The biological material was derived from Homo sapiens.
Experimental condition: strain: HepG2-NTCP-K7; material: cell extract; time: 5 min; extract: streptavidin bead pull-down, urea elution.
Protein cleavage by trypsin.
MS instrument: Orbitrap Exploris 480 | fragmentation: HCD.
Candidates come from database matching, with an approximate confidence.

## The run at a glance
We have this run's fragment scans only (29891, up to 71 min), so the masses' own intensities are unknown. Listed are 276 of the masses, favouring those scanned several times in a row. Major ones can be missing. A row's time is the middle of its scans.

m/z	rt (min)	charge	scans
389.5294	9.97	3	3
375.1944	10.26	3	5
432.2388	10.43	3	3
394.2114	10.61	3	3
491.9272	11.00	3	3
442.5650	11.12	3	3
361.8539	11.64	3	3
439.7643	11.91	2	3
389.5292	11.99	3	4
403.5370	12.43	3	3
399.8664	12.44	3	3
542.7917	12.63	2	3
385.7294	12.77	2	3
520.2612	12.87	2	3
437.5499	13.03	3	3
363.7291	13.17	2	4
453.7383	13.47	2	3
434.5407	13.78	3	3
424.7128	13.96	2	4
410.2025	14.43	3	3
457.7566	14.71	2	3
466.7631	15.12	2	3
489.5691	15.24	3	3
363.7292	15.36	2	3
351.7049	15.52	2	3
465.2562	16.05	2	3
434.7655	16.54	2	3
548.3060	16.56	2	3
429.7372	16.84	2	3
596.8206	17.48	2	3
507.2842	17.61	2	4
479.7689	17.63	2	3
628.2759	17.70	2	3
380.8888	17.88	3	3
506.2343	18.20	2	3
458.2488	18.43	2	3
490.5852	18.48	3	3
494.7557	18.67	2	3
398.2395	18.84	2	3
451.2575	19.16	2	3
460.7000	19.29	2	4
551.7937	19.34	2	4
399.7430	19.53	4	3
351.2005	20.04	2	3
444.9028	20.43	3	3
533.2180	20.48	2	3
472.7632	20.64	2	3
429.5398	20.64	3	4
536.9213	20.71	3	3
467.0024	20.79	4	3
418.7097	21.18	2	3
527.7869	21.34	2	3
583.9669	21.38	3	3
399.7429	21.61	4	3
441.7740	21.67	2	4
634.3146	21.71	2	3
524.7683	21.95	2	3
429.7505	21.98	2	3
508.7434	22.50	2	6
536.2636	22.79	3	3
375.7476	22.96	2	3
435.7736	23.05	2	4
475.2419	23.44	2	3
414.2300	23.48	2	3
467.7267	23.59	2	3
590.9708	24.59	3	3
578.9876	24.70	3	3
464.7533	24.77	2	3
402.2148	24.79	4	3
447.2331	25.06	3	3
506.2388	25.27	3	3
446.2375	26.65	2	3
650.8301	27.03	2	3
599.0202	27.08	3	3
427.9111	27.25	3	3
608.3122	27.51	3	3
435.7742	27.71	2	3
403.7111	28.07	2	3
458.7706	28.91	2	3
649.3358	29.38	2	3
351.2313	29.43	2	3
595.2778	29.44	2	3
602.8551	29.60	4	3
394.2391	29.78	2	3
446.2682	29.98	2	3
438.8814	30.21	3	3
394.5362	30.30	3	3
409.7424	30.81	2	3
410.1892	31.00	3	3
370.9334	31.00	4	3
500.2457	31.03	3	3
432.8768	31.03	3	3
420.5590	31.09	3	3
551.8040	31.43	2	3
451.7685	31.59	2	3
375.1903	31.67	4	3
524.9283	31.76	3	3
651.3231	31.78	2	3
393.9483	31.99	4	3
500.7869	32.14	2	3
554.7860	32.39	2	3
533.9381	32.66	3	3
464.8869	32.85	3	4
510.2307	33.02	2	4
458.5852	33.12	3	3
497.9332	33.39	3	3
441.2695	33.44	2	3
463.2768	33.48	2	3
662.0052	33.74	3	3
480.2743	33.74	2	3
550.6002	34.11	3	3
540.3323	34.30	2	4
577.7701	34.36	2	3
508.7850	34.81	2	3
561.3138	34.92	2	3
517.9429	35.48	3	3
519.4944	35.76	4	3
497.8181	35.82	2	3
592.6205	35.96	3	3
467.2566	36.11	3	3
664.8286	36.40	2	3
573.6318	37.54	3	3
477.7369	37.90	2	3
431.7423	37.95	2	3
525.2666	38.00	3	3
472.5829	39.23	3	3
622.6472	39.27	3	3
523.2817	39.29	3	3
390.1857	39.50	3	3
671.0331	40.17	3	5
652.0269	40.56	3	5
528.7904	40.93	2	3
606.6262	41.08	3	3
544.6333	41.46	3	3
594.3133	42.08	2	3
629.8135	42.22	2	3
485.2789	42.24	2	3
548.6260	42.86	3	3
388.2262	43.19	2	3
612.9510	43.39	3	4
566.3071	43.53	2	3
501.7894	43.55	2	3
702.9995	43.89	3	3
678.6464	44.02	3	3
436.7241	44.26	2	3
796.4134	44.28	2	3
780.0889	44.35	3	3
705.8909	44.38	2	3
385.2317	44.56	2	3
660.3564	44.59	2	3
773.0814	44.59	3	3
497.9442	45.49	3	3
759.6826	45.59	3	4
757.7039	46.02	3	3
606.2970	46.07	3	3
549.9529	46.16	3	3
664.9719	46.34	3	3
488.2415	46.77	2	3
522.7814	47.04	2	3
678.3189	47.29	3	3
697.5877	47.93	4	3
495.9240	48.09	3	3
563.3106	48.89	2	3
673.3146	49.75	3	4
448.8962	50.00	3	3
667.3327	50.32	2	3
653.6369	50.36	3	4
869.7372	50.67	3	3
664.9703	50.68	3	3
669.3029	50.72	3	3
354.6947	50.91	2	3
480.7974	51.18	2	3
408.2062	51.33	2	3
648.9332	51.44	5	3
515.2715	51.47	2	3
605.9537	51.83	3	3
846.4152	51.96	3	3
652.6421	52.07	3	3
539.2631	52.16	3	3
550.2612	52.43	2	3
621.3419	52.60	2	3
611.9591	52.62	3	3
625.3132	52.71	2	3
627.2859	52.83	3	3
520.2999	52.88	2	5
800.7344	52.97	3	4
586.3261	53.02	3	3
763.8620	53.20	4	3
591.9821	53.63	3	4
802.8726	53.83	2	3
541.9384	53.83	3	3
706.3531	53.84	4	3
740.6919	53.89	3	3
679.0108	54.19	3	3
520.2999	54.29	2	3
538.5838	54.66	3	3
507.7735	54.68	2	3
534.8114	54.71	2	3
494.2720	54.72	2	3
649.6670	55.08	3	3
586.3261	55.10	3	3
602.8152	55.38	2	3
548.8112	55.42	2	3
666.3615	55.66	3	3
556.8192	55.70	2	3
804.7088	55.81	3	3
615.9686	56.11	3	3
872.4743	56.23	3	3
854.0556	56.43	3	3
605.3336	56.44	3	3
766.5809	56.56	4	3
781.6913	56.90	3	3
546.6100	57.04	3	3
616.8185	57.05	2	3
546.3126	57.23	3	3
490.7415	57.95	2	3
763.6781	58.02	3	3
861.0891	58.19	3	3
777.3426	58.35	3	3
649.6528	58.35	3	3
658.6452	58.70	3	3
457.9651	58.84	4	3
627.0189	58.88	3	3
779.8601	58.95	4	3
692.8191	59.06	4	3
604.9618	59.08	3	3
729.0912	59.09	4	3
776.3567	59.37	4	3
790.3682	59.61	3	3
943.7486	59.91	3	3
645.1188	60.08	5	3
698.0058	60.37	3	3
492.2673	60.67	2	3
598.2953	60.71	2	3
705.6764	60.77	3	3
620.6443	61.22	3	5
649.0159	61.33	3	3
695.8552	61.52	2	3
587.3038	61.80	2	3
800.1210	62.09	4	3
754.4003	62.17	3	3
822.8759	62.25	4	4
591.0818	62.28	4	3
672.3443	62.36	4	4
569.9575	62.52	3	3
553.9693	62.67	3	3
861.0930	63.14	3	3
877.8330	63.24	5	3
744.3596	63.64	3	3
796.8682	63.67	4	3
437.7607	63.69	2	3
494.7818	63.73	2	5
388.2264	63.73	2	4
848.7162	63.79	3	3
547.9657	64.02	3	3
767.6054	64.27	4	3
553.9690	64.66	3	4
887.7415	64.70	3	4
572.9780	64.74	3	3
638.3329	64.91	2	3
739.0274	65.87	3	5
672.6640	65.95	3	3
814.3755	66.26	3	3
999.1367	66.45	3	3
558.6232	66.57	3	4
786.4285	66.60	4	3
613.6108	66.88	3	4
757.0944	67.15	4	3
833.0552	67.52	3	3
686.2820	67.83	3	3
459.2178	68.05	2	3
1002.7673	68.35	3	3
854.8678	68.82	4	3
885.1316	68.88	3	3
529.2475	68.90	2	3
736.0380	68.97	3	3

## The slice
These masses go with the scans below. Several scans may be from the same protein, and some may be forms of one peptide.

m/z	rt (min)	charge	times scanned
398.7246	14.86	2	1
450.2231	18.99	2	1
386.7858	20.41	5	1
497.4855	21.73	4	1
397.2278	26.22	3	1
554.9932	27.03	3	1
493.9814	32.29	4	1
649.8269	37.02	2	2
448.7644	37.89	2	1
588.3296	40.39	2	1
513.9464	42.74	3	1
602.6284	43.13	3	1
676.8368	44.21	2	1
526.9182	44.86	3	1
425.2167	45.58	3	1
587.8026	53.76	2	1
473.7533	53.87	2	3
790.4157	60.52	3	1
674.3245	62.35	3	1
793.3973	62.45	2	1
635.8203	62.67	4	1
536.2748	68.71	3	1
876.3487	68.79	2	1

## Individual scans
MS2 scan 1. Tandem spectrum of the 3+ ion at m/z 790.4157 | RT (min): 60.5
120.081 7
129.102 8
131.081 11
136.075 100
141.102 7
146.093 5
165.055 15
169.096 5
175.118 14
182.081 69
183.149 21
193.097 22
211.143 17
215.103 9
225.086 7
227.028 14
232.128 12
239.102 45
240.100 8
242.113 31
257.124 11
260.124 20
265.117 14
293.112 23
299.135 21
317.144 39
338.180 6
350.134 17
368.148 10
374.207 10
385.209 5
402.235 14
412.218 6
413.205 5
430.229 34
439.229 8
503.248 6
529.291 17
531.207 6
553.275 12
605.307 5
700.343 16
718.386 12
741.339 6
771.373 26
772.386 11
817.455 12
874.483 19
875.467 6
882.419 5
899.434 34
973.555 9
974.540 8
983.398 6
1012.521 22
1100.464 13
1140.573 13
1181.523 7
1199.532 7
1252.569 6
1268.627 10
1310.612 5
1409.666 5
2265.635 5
Matched peaks:
imm(Y) 136.08
y7 899.43
y6 771.37
y8 1012.52
b8 874.48
y5 700.34
y1 175.12
y9 1140.57
y4 553.28
b7 817.46
b6 718.39
y10 1268.63
b9 973.56
y3 439.23
imm(F) 120.08
y2 338.18
y7-NH3 882.42
b5 605.31
Leading candidate: (cam)-KFANSLVGVQQQLQAFNTYR [tentative, 55%]; or K(cam)FANSLVGVQQQLQAFNTYR [speculative, 5%]
The fragments leave the site open.
From: Spectrin beta chain, non-erythrocytic 1 (SPTBN1, Q01082), if the peptide is right

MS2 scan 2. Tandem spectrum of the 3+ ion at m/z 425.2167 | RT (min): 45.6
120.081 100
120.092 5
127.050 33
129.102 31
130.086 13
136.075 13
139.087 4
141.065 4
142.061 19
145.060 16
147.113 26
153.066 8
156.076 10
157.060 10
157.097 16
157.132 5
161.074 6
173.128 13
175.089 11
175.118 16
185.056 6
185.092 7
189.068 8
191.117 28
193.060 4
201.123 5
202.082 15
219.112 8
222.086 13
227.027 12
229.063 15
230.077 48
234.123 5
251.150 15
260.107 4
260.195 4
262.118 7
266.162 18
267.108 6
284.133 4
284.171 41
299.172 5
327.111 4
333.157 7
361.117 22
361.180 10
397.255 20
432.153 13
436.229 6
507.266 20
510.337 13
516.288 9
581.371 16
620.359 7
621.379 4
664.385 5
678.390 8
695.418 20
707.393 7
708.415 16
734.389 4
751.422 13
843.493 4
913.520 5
Matched peaks:
imm(F) 120.08
b2 230.08
y2 284.17
y1-H2O 129.10
AF-CO internal 191.12
y1 147.11
b3 361.12
y3 397.26
y6 695.42
y2-H2O 266.16
y5 581.37
a1 145.06
IH internal 251.15
a2 202.08
b4 432.15
y4 510.34
y1-NH3 130.09
GM internal 189.07
AF internal 219.11
y6-NH3 678.39
FN internal 262.12
AFN internal 333.16
GM-CO internal 161.07
NAL internal 299.17
y8 913.52
FN-CO internal 234.12
GMA internal 260.11
Leading candidate: (cam)-DGMAFNALIHK [fair, 75%]
From: Spectrin beta chain, non-erythrocytic 1 (SPTBN1, Q01082), if the peptide is right

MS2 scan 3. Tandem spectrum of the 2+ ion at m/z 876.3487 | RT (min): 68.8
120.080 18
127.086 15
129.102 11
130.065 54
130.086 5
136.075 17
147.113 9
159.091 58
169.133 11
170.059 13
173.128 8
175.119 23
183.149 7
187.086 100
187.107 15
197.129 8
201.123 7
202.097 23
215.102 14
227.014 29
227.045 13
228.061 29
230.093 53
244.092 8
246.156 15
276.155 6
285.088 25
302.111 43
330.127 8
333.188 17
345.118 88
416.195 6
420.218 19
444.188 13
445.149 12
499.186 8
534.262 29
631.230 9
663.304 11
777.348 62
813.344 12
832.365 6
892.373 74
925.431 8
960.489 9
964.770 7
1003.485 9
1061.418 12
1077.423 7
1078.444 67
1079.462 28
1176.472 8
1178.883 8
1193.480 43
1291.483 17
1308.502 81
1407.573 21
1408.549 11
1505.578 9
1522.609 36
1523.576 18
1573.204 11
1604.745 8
Matched peaks:
b2 345.12
y11 1308.50
y8 892.37
y9 1078.44
y7 777.35
imm(W) 159.09
b1 230.09
y10 1193.48
DW internal 302.11
y13 1522.61
y5 534.26
a1 202.10
y1 175.12
y12 1407.57
y4 420.22
y11-NH3 1291.48
y3 333.19
y2 246.16
DV-CO internal 187.11
DV internal 215.10
b3 444.19
y9-NH3 1061.42
y6 663.30
y13-NH3 1505.58
NE internal 244.09
DVD internal 330.13
a3 416.20
Leading candidate: (carb)-WDVDDWDNENSSAR [good, 85%]
From: Spectrin beta chain, non-erythrocytic 1 (SPTBN1, Q01082)

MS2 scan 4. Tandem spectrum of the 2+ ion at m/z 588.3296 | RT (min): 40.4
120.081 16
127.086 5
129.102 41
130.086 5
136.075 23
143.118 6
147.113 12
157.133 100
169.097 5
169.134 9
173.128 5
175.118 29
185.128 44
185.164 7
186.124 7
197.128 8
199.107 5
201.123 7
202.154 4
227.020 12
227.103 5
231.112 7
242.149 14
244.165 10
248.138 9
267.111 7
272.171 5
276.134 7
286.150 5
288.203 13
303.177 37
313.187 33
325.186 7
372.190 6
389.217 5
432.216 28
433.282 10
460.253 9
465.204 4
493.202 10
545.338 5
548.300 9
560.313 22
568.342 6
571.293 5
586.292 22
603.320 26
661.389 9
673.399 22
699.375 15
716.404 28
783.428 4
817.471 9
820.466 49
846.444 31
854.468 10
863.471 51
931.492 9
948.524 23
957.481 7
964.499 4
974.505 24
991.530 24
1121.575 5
Matched peaks:
a2 157.13
y6 863.47
b2 185.13
y2 303.18
b3 313.19
y6-NH3 846.44
y1 175.12
y5 716.40
y3 432.22
y4 603.32
y7-NH3 974.51
y7 991.53
y4-NH3 586.29
imm(F) 120.08
y5-NH3 699.38
LQ internal 242.15
QF-CO internal 248.14
b4 460.25
QF internal 276.13
y2-NH3 286.15
LQF internal 389.22
Leading candidate: ALQFLK(carb)EQR [good, 90%]
From: Spectrin beta chain, non-erythrocytic 1 (SPTBN1, Q01082) (or a close relative)

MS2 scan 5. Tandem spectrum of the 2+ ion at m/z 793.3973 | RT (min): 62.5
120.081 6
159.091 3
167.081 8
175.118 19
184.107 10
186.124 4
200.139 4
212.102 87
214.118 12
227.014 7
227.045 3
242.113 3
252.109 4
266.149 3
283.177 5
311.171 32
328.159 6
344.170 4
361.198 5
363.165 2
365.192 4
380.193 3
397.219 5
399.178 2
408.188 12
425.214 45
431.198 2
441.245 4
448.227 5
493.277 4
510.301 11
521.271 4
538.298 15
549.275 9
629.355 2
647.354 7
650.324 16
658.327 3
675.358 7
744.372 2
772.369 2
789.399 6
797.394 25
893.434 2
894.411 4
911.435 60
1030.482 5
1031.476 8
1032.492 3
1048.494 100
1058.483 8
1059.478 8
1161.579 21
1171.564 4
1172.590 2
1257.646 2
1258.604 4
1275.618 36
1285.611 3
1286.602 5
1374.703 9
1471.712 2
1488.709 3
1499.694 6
Matched peaks:
y8 1048.49
b2 212.10
y7 911.44
b4 425.21
y10 1275.62
b3 311.17
y6 797.39
y9 1161.58
y1 175.12
y5 650.32
b5 538.30
NV internal 214.12
b4-NH3 408.19
a5 510.30
a2 184.11
y4 549.28
y8-NH3 1031.48
b6 675.36
imm(F) 120.08
b7 789.40
NVN internal 328.16
y2 361.20
y3 448.23
a4 397.22
y8-H2O 1030.48
a3 283.18
HN internal 252.11
NV-CO internal 186.12
y7-NH3 894.41
y2-NH3 344.17
b5-NH3 521.27
NVNI internal 441.25
NIH internal 365.19
y10-NH3 1258.60
b6-NH3 658.33
imm(W) 159.09
b7-NH3 772.37
y12-NH3 1471.71
HNF internal 399.18
NFT internal 363.17
Leading candidate: PNVNIHNFTTSWR [firm, 99%]
From: Spectrin beta chain, non-erythrocytic 1 (SPTBN1, Q01082)

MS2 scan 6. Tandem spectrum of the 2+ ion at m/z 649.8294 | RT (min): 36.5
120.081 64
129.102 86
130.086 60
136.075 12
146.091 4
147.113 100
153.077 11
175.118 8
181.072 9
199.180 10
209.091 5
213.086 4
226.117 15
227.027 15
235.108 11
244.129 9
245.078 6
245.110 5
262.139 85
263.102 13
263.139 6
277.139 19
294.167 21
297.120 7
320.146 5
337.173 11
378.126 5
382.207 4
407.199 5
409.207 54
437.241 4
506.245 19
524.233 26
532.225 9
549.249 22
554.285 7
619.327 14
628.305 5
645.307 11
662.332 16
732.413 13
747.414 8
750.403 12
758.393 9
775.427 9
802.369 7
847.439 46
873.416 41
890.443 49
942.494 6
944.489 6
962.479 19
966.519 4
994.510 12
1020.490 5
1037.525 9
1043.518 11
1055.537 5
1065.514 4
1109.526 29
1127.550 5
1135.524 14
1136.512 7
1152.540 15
Matched peaks:
y1 147.11
y1-H2O 129.10
y2 262.14
imm(F) 120.08
y1-NH3 130.09
y3 409.21
b7 890.44
b7-NH3 873.42
y4 524.23
b4 549.25
y8 962.48
b5 662.33
b9 1152.54
b9-NH3 1135.52
DF internal 263.10
y6 750.40
DF-CO internal 235.11
b5-NH3 645.31
b2 337.17
a1 153.08
b6 775.43
y2-H2O 244.13
b8 1037.53
b4-NH3 532.23
b1 181.07
b6-NH3 758.39
PDLID internal 554.29
b8-NH3 1020.49
y2-NH3 245.11
DFD internal 378.13
b2-NH3 320.15
PD internal 213.09
Leading candidate: (carb)-HRPDLIDFDK [good, 90%]
From: Spectrin beta chain, non-erythrocytic 1 (SPTBN1, Q01082) (or a close relative)

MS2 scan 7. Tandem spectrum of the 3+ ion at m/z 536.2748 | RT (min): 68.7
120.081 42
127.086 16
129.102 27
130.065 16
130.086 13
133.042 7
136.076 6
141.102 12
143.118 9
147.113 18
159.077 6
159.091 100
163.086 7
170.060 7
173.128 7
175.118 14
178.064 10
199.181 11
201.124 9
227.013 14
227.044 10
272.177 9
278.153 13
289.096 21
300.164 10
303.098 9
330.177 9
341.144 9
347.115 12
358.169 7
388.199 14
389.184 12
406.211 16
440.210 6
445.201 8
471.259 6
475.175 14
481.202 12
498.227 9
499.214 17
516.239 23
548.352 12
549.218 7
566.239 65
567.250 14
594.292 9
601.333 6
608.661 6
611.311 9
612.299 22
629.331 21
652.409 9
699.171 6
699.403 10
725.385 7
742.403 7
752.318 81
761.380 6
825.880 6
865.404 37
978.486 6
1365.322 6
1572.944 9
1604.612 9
Matched peaks:
imm(W) 159.09
y5 752.32
y4 566.24
y6 865.40
y1-H2O 129.10
b5 516.24
b6-NH3 612.30
C(cam)Q internal 289.10
b6 629.33
y1 147.11
b5-NH3 499.21
y3 406.21
WC(cam)Q internal 475.18
y3-H2O 388.20
y2 278.15
y1-NH3 130.09
WC(cam) internal 347.12
y3-NH3 389.18
b3 330.18
b5-H2O 498.23
b6-H2O 611.31
b4 445.20
imm(C(cam)) 133.04
b7-NH3 725.39
b7 742.40
AK(carb)D internal 358.17
y4-NH3 549.22
a6 601.33
y7 978.49
b2 159.08
Leading candidate: SAK(carb)DALLLWC(cam)QMK [good, 85%]; or (carb)-SAKDALLLWC(cam)QMK [speculative, 5%]
The fragments leave the site open.
From: Spectrin beta chain, non-erythrocytic 1 (SPTBN1, Q01082) (or a close relative)

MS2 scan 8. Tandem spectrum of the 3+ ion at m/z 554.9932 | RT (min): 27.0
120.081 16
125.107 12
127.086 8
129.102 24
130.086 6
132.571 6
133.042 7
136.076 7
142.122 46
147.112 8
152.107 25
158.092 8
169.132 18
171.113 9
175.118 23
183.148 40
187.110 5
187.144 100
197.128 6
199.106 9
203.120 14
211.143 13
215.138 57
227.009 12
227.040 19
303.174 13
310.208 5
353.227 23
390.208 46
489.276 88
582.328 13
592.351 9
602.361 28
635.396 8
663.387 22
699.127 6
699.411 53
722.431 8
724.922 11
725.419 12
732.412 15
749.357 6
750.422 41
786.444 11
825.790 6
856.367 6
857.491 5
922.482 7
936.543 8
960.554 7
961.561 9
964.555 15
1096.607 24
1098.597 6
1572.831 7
Matched peaks:
a2 187.14
y5 489.28
b2 215.14
y7 699.41
y4 390.21
PI-CO internal 183.15
y6 602.36
y12 1096.61
PVR internal 353.23
y1 175.12
b10 964.56
PI internal 211.14
y3 303.17
y15^2 M+1 725.42
y15^2 724.92
y8 786.44
TP-CO internal 171.11
PVRPAA internal 592.35
TP internal 199.11
y1-NH3 158.09
b2-H2O 197.13
Leading candidate: LTPVRPAAASPIVSGAR [firm, 99%]
From: Lysine-specific demethylase 2A (KDM2A, Q9Y2K7)

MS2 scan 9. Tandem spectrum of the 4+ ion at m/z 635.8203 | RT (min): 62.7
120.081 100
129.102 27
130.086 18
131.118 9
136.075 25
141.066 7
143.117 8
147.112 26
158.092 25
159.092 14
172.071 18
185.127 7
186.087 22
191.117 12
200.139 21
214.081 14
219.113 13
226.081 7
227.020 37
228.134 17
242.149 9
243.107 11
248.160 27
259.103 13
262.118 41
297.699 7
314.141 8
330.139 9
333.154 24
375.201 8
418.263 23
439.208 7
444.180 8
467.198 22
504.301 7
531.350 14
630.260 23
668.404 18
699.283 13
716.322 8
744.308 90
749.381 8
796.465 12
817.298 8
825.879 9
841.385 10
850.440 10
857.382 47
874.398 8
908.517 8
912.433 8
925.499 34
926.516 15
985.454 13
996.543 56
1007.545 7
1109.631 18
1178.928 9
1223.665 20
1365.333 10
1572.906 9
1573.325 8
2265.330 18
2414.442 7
Matched peaks:
imm(F) 120.08
b6 744.31
y9 996.54
b7 857.38
FN internal 262.12
y8 925.50
y2 248.16
y1-H2O 129.10
y1 147.11
imm(Y) 136.08
NA-CO internal 158.09
NAF internal 333.15
b5 630.26
y4 418.26
b4 467.20
NA internal 186.09
NL-CO internal 200.14
y11 1223.67
y6 668.40
y10 1109.63
y1-NH3 130.09
NL internal 228.13
y5 531.35
b8 985.45
b2 259.10
AF internal 219.11
y7 796.47
AF-CO internal 191.12
QN internal 243.11
b3 330.14
LQ internal 242.15
b12^2 716.32
FNL internal 375.20
LA internal 185.13
Leading candidate: (cam)-SNAHYNLQNAFNLAEQHLGLTK [fair, 75%]
From: Spectrin beta chain, non-erythrocytic 1 (SPTBN1, Q01082), if the peptide is right

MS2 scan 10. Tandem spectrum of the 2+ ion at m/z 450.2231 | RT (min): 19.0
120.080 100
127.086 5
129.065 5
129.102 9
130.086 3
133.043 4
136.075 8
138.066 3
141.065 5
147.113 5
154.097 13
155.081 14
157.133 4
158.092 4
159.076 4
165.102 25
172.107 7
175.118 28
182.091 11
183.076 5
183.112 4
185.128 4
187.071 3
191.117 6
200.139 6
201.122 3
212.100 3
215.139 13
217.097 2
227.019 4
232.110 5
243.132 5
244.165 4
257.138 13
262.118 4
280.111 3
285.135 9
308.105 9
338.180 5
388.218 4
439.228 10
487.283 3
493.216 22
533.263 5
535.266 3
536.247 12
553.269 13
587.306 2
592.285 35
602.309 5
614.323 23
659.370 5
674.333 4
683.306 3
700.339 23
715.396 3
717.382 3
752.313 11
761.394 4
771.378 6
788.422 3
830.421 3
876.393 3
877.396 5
Matched peaks:
imm(F) 120.08
y1 175.12
y5 700.34
y4 553.27
y4-NH3 536.25
b2-H2O 182.09
y3 439.23
imm(Y) 136.08
a2 172.11
y6 771.38
b2-NH3 183.08
y2 338.18
y1-NH3 158.09
FN internal 262.12
y5-NH3 683.31
Leading candidate: QAFNTYR [firm, 99%]
From: Spectrin beta chain, non-erythrocytic 1 (SPTBN1, Q01082)

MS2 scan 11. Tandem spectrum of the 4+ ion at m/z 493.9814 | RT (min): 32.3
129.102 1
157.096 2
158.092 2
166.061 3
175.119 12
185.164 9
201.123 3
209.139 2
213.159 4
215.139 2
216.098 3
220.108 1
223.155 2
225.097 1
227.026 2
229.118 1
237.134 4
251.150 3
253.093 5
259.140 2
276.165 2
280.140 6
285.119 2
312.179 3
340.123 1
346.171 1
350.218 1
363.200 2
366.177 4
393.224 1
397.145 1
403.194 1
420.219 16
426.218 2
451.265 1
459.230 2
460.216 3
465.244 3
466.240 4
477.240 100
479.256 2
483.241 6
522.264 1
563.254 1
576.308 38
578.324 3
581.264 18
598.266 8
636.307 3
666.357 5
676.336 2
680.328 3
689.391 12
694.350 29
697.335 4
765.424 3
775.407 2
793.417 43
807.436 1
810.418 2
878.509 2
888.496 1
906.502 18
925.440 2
Matched peaks:
y1 175.12
y5 598.27
b2 280.14
y4 483.24
y6 697.34
y2 312.18
b5 636.31
y8 925.44
y1-NH3 158.09
y3 426.22
y7 810.42
b4 522.26
b3 393.22
Leading candidate: (carb)-VHLENMGSHDIVDGNHR [tentative, 40%]
From: Spectrin beta chain, non-erythrocytic 1 (SPTBN1, Q01082) (or a close relative), if the peptide is right

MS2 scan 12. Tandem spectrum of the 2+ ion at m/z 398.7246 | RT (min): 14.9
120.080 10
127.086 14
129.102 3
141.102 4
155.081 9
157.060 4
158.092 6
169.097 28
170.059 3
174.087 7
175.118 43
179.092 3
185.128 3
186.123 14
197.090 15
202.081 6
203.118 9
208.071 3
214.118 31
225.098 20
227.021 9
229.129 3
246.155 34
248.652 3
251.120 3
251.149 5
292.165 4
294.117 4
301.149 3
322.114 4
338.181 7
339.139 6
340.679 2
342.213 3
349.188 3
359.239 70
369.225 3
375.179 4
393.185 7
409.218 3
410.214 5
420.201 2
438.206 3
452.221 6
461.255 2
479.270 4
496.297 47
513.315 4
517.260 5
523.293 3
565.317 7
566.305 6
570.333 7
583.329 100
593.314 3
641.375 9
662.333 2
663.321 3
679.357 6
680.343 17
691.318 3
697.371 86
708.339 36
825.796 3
Matched peaks:
y5 583.33
y6 697.37
y3 359.24
y4 496.30
y1 175.12
y2 246.16
b2 214.12
SH internal 225.10
y6-NH3 680.34
b2-NH3 197.09
a2 186.12
SHL internal 338.18
NS-CO internal 174.09
y5-H2O 565.32
NS internal 202.08
NSHL internal 452.22
y1-NH3 158.09
y5-NH3 566.31
NSH internal 339.14
y6-H2O 679.36
HL internal 251.15
a4 410.21
y4-NH3 479.27
y5^2 292.17
y3-NH3 342.21
y4^2 248.65
b3 301.15
y6^2 349.19
y2-NH3 229.13
b4 438.21
SHLA internal 409.22
LA internal 185.13
b4-H2O 420.20
y6-NH3^2 340.68
Leading candidate: VNSHLAR [firm, 99%]
From: Spectrin beta chain, non-erythrocytic 1 (SPTBN1, Q01082) (or a close relative)

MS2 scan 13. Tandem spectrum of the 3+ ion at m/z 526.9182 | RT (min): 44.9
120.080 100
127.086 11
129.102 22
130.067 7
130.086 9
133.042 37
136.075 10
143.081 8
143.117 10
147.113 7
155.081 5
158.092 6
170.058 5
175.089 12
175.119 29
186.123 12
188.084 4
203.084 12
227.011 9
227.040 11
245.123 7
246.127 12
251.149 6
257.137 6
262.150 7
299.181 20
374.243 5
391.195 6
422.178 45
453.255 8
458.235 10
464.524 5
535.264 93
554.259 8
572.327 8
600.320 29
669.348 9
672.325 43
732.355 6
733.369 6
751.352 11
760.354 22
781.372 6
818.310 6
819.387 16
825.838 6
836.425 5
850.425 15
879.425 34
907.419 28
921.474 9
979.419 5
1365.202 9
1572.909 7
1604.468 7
Matched peaks:
imm(F) 120.08
y4 535.26
y3 422.18
y5 672.33
imm(C(cam)) 133.04
a7 879.43
b5 600.32
y1 175.12
b7 907.42
b6 760.35
b2 299.18
y6 819.39
PG-CO internal 127.09
b4 453.26
a5 572.33
b1 143.08
y2-NH3 245.12
y2 262.15
HL internal 251.15
y1-NH3 158.09
a6 732.36
y7 979.42
PG internal 155.08
Leading candidate: (carb)-VRPGFC(cam)FHLC(cam)SR [good, 85%]
From: ATP-dependent RNA helicase A (DHX9, Q08211)

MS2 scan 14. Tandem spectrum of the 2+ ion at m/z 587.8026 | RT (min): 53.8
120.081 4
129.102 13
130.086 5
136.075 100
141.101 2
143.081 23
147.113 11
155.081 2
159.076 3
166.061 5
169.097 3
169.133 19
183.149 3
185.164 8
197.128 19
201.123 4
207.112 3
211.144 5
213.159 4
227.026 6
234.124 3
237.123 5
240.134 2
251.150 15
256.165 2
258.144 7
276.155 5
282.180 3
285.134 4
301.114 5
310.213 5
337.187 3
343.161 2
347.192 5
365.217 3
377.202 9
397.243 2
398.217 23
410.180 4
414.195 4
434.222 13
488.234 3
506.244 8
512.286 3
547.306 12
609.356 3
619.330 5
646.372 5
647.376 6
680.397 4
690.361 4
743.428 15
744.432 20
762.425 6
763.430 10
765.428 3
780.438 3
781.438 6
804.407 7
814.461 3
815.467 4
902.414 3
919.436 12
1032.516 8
Matched peaks:
b1 143.08
y1-H2O 129.10
y8 919.44
y1 147.11
y3 377.20
y9 1032.52
y4 506.24
y7 804.41
y2-H2O 258.14
y5 619.33
y2 276.16
DNA internal 301.11
y1-NH3 130.09
LDNA internal 414.20
y6 690.36
y4-H2O 488.23
y8-NH3 902.41
LDN internal 343.16
b2 256.17
Leading candidate: (carb)-VLDNAIETEK [good, 90%]
From: Spectrin beta chain, non-erythrocytic 1 (SPTBN1, Q01082)

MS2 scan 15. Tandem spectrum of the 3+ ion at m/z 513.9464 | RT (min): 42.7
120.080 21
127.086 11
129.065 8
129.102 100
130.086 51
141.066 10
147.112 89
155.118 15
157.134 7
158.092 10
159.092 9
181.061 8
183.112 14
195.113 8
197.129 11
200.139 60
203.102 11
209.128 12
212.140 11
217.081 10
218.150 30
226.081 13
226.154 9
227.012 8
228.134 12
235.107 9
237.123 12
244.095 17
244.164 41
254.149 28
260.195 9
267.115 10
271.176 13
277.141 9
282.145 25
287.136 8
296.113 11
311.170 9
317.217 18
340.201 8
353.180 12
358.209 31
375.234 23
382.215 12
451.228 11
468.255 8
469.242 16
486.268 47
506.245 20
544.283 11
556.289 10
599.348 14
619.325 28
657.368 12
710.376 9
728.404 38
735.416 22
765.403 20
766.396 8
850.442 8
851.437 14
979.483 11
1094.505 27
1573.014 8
Matched peaks:
y1-H2O 129.10
y1 147.11
y1-NH3 130.09
b5 619.33
imm(F) 120.08
b4 506.25
b2-NH3 277.14
y2 260.20
Leading candidate: HRPDLIDFDK(carb)LK [speculative, 35%]
From: Spectrin beta chain, non-erythrocytic 1 (SPTBN1, Q01082) (or a close relative), if the peptide is right

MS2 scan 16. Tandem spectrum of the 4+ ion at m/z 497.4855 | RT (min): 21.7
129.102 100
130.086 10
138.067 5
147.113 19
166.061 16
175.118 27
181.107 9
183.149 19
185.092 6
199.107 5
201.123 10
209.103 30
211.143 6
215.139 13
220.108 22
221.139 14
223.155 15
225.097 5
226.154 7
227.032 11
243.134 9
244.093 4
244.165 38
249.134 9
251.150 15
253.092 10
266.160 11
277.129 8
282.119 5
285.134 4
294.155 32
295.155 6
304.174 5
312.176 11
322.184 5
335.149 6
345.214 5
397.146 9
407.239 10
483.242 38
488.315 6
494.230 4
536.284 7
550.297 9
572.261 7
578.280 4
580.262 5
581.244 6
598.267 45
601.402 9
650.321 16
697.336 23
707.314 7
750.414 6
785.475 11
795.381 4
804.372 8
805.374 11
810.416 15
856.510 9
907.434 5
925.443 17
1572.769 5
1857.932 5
Matched peaks:
a1 129.10
y5 598.27
y4 483.24
b2 294.16
y1 175.12
y6 697.34
y8 925.44
b5 650.32
HL-CO internal 223.16
HL internal 251.15
y7 810.42
LE-CO internal 215.14
a2 266.16
y2 312.18
HD internal 253.09
b3 407.24
LE internal 243.13
GSHD internal 397.15
b4 536.28
y5-NH3 581.24
GSH internal 282.12
y8-H2O 907.43
SH internal 225.10
y5-H2O 580.26
HLEN internal 494.23
EN internal 244.09
Leading candidate: (cam)-VHLENMGSHDIVDGNHR [fair, 65%]; or VH(cam)LENMGSHDIVDGNHR [speculative, 10%]
The fragments leave the site open.
From: Spectrin beta chain, non-erythrocytic 1 (SPTBN1, Q01082) (or a close relative), if the peptide is right

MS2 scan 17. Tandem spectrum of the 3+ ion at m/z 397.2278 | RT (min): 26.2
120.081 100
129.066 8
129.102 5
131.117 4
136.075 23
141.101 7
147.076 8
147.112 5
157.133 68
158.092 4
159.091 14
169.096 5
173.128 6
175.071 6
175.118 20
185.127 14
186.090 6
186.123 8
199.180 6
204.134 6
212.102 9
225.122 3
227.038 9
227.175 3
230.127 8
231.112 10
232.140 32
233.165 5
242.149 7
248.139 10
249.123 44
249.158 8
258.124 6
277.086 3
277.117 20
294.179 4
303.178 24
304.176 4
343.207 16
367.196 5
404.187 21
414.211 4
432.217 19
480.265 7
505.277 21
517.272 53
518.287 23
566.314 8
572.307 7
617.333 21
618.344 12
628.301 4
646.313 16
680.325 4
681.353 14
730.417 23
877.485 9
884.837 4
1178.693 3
Against scan 4, this peptide measures about 14.02 Da heavier. Shared peaks include that scan's b2, y1, y2 and y3. Shifted by that mass: that scan's y4 to 617.33, y5 to 730.42, y6 to 877.49.
Matched peaks:
imm(F) 120.08
a2 157.13
y2 303.18
y5 730.42
y4 617.33
y1 175.12
y3 432.22
b2 185.13
y6 877.49
y3-H2O 414.21
y1-NH3 158.09
Leading candidate: ALQFLK(cam)EQR [fair, 75%]
From: Spectrin beta chain, non-erythrocytic 1 (SPTBN1, Q01082) (or a close relative), if the peptide is right

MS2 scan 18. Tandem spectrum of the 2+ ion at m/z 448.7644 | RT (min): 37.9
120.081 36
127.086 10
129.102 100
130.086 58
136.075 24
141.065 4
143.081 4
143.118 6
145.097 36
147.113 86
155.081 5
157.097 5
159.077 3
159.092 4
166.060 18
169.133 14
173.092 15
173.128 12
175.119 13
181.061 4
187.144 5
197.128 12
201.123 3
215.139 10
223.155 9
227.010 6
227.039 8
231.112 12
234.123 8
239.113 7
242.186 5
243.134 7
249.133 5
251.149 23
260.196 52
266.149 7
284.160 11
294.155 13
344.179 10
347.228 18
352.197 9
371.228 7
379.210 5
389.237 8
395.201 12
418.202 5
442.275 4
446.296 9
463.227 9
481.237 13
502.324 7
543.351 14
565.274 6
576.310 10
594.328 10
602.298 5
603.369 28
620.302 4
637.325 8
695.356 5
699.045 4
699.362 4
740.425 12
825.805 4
Matched peaks:
a1 129.10
y1 147.11
y1-NH3 130.09
y2 260.20
y5 603.37
b2 294.16
HTLE internal 481.24
y6 740.43
b3 395.20
TL-H2O internal 197.13
TL internal 215.14
TLE internal 344.18
HTL internal 352.20
b5 637.33
y3 389.24
HT internal 239.11
y4 502.32
y3-H2O 371.23
LE internal 243.13
y2-H2O 242.19
TL-CO internal 187.14
b1 157.10
Leading candidate: (carb)-IHTLELK [good, 90%]
From: Cell cycle and apoptosis regulator protein 2 (CCAR2, Q8N163)

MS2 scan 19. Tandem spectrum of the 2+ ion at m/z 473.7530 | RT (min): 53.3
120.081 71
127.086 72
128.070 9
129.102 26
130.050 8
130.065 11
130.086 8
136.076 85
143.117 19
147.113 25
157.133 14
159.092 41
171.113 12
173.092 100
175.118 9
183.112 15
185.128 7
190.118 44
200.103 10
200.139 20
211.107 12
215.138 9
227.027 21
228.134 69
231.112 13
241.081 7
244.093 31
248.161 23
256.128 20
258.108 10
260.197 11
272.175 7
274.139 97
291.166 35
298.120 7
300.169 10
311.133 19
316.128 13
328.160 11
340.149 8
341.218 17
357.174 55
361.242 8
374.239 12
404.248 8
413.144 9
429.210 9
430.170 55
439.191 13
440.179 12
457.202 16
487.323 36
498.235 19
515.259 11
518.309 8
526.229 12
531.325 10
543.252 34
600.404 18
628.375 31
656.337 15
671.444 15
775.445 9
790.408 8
Matched peaks:
y3-NH3 274.14
b3 430.17
imm(W) 159.09
y3 291.17
b4 543.25
b2 244.09
y1-H2O 129.10
y1 147.11
b5 656.34
b4-NH3 526.23
a4 515.26
b3-NH3 413.14
y4 404.25
y1-NH3 130.09
Leading candidate: ENWLLSGK [good, 90%]
From: Lysine-specific demethylase 2A (KDM2A, Q9Y2K7)

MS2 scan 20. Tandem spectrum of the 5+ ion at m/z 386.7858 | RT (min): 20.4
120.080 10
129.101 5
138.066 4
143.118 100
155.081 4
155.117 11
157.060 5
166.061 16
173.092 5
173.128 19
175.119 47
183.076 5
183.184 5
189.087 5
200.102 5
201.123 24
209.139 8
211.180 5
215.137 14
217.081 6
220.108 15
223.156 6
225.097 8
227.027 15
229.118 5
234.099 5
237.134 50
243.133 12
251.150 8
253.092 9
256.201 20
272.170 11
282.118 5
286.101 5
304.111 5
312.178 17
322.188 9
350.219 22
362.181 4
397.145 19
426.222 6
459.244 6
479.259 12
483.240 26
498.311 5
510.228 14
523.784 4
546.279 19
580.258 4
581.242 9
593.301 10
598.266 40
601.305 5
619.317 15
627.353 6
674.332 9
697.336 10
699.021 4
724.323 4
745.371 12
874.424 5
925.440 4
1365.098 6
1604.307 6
Matched peaks:
b2 237.13
y1 175.12
y5 598.27
y4 483.24
b3 350.22
GSHD internal 397.15
y2 312.18
b4 479.26
y6 697.34
b5 593.30
y5-NH3 581.24
a2 209.14
y3 426.22
GSH internal 282.12
y8 925.44
y5-H2O 580.26
b13^2 724.32
Leading candidate: VHLENMGSHDIVDGNHR [firm, 99%]
From: Spectrin beta chain, non-erythrocytic 1 (SPTBN1, Q01082) (or a close relative)

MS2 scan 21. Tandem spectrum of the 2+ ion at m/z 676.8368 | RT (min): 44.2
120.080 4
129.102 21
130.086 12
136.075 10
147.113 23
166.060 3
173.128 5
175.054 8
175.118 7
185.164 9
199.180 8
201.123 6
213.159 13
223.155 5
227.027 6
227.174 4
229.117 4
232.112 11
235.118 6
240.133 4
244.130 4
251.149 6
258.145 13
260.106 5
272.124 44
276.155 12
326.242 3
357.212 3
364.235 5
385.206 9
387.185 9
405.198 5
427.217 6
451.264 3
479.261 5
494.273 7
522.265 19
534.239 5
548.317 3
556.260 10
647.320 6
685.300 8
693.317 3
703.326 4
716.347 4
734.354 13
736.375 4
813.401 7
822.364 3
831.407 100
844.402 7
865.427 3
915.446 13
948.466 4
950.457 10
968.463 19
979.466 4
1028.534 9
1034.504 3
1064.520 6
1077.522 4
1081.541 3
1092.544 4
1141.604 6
Matched peaks:
y7 831.41
b2 272.12
y1 147.11
y1-H2O 129.10
b4 522.27
y8 968.46
y2-H2O 258.15
y6 734.35
y2 276.16
y1-NH3 130.09
y8-H2O 950.46
PSLEE internal 556.26
b3 385.21
y3-H2O 387.19
PSLEEE internal 685.30
LL-CO internal 199.18
y7-H2O 813.40
a4 494.27
SL internal 201.12
LH internal 251.15
PSLE internal 427.22
HP internal 235.12
y5 647.32
y9-NH3 1064.52
SL-CO internal 173.13
y3 405.20
y4 534.24
LLH internal 364.24
LH-CO internal 223.16
b9 1077.52
LL internal 227.17
a2 244.13
b8 948.47
y6-H2O 716.35
a3 357.21
y9 1081.54
Leading candidate: (carb)-DLLHPSLEEEK [good, 90%]
From: Ribosomal protein eS27-like (RPS27L, Q71UM5)

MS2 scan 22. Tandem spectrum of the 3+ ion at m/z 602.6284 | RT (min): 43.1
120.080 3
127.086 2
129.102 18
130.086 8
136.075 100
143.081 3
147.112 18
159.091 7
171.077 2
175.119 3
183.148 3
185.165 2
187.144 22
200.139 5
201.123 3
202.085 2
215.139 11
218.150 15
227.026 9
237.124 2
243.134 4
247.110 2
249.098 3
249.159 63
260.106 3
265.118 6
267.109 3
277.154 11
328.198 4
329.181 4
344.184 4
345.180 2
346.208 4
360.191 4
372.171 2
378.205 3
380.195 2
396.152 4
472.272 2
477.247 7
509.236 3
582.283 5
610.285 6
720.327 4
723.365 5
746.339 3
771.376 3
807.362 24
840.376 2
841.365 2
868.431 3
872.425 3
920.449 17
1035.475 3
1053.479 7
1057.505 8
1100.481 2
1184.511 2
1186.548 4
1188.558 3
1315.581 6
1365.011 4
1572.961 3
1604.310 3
Matched peaks:
imm(Y) 136.08
a2 249.16
y7 807.36
TL-CO internal 187.14
y1-H2O 129.10
y1 147.11
y8 920.45
y2 218.15
b2 277.15
TL internal 215.14
y1-NH3 130.09
y9 1057.51
y4 477.25
y11 1315.58
YT internal 265.12
y2-H2O 200.14
y3-H2O 328.20
y3 346.21
y6 720.33
y10 1186.55
y3-NH3 329.18
LE internal 243.13
b3-H2O 360.19
EEH internal 396.15
EH internal 267.11
LEEH internal 509.24
EH-H2O internal 249.10
y2-NH3 201.12
MQ internal 260.11
b3 378.21
YT-CO internal 237.12
EHL internal 380.20
Leading candidate: LYTLEEHLSNEMQAK [firm, 99%]
From: Rho-associated protein kinase 2 (ROCK2, O75116)

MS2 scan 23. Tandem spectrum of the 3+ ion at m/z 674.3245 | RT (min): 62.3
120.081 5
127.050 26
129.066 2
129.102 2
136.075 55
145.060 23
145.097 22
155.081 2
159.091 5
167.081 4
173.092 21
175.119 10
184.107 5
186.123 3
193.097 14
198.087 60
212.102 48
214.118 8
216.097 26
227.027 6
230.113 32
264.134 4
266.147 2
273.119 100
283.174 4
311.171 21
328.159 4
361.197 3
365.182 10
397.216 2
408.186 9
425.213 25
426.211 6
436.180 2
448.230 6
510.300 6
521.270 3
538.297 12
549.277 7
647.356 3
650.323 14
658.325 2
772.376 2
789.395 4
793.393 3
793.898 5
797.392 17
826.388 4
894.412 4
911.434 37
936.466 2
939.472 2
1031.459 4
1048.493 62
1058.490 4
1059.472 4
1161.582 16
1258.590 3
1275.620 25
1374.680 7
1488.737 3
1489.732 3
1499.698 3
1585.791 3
Relative to scan 5, this peptide measures about 435.17 Da heavier. The peaks in common include scan 5's y3, y4, y5, y6, y7, y8, y9 and y10.
Matched peaks:
b3 273.12
y8 1048.49
b2-H2O 198.09
imm(Y) 136.08
PN internal 212.10
y7 911.43
b2 216.10
PNVN internal 425.21
y10 1275.62
b1 145.06
PNV internal 311.17
y6 797.39
y9 1161.58
y5 650.32
PNVNI internal 538.30
y1 175.12
a4 408.19
NV internal 214.12
y4 549.28
y11 1374.68
y3 448.23
PN-CO internal 184.11
imm(W) 159.09
y13^2 M+1 793.90
imm(F) 120.08
NVN internal 328.16
y8-NH3 1031.46
y7-NH3 894.41
y2 361.20
y12 M+1 1489.73
y10-NH3 1258.59
y12 1488.74
y13^2 793.39
NV-CO internal 186.12
y13 1585.79
AG internal 129.07
b4 436.18
Leading candidate: (carb)-TAGYPNVNIHNFTTSWR [good, 90%]
From: Spectrin beta chain, non-erythrocytic 1 (SPTBN1, Q01082)

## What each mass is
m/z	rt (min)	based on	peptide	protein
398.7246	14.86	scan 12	VNSHLAR	SPTBN1 (or a close relative)
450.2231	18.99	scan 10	QAFNTYR	SPTBN1
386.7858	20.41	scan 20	VHLENMGSHDIVDGNHR	SPTBN1 (or a close relative)
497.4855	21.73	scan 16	(cam)-VHLENMGSHDIVDGNHR (uncertain)	SPTBN1 (or a close relative), if the peptide is right
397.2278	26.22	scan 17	ALQFLK(cam)EQR (uncertain)	SPTBN1 (or a close relative), if the peptide is right
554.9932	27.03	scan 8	LTPVRPAAASPIVSGAR	KDM2A
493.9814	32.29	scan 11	(carb)-VHLENMGSHDIVDGNHR (only a guess)	SPTBN1 (or a close relative), if the peptide is right
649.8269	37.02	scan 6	(carb)-HRPDLIDFDK	SPTBN1 (or a close relative)
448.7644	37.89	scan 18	(carb)-IHTLELK	CCAR2
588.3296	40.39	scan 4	ALQFLK(carb)EQR	SPTBN1 (or a close relative)
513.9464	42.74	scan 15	HRPDLIDFDK(carb)LK (only a guess)	SPTBN1 (or a close relative), if the peptide is right
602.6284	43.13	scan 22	LYTLEEHLSNEMQAK	ROCK2
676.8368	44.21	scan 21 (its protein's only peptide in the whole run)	(carb)-DLLHPSLEEEK	RPS27L (rests on one peptide)
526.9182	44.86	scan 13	(carb)-VRPGFC(cam)FHLC(cam)SR	DHX9
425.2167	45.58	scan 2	(cam)-DGMAFNALIHK (uncertain)	SPTBN1, if the peptide is right
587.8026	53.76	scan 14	(carb)-VLDNAIETEK	SPTBN1
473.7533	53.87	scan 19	ENWLLSGK	KDM2A
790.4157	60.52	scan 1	(cam)-KFANSLVGVQQQLQAFNTYR (uncertain)	SPTBN1, if the peptide is right
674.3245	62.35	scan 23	(carb)-TAGYPNVNIHNFTTSWR	SPTBN1
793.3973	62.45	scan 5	PNVNIHNFTTSWR	SPTBN1
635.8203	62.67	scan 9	(cam)-SNAHYNLQNAFNLAEQHLGLTK (uncertain)	SPTBN1, if the peptide is right
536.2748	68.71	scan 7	SAK(carb)DALLLWC(cam)QMK (site uncertain)	SPTBN1 (or a close relative)
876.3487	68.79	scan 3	(carb)-WDVDDWDNENSSAR	SPTBN1

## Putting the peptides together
- Scans 3, 4, 5, 6, 7, 10, 12, 14, 20 and 23: 10 peptides of Spectrin beta chain, non-erythrocytic 1 (SPTBN1, Q01082). These scans cover residues 25-38, 64-70, 119-144, 174-203, 215-224, 293-302 and 342-348 of its 2364 residues. 5 of the peptides could also come from a close relative. Scans 1, 2, 9, 11, 15, 16 and 17 may belong here too.
- Scans 8 and 19: 2 peptides of Lysine-specific demethylase 2A (KDM2A, Q9Y2K7). These scans cover residues 245-252 and 549-565 of its 1162 residues.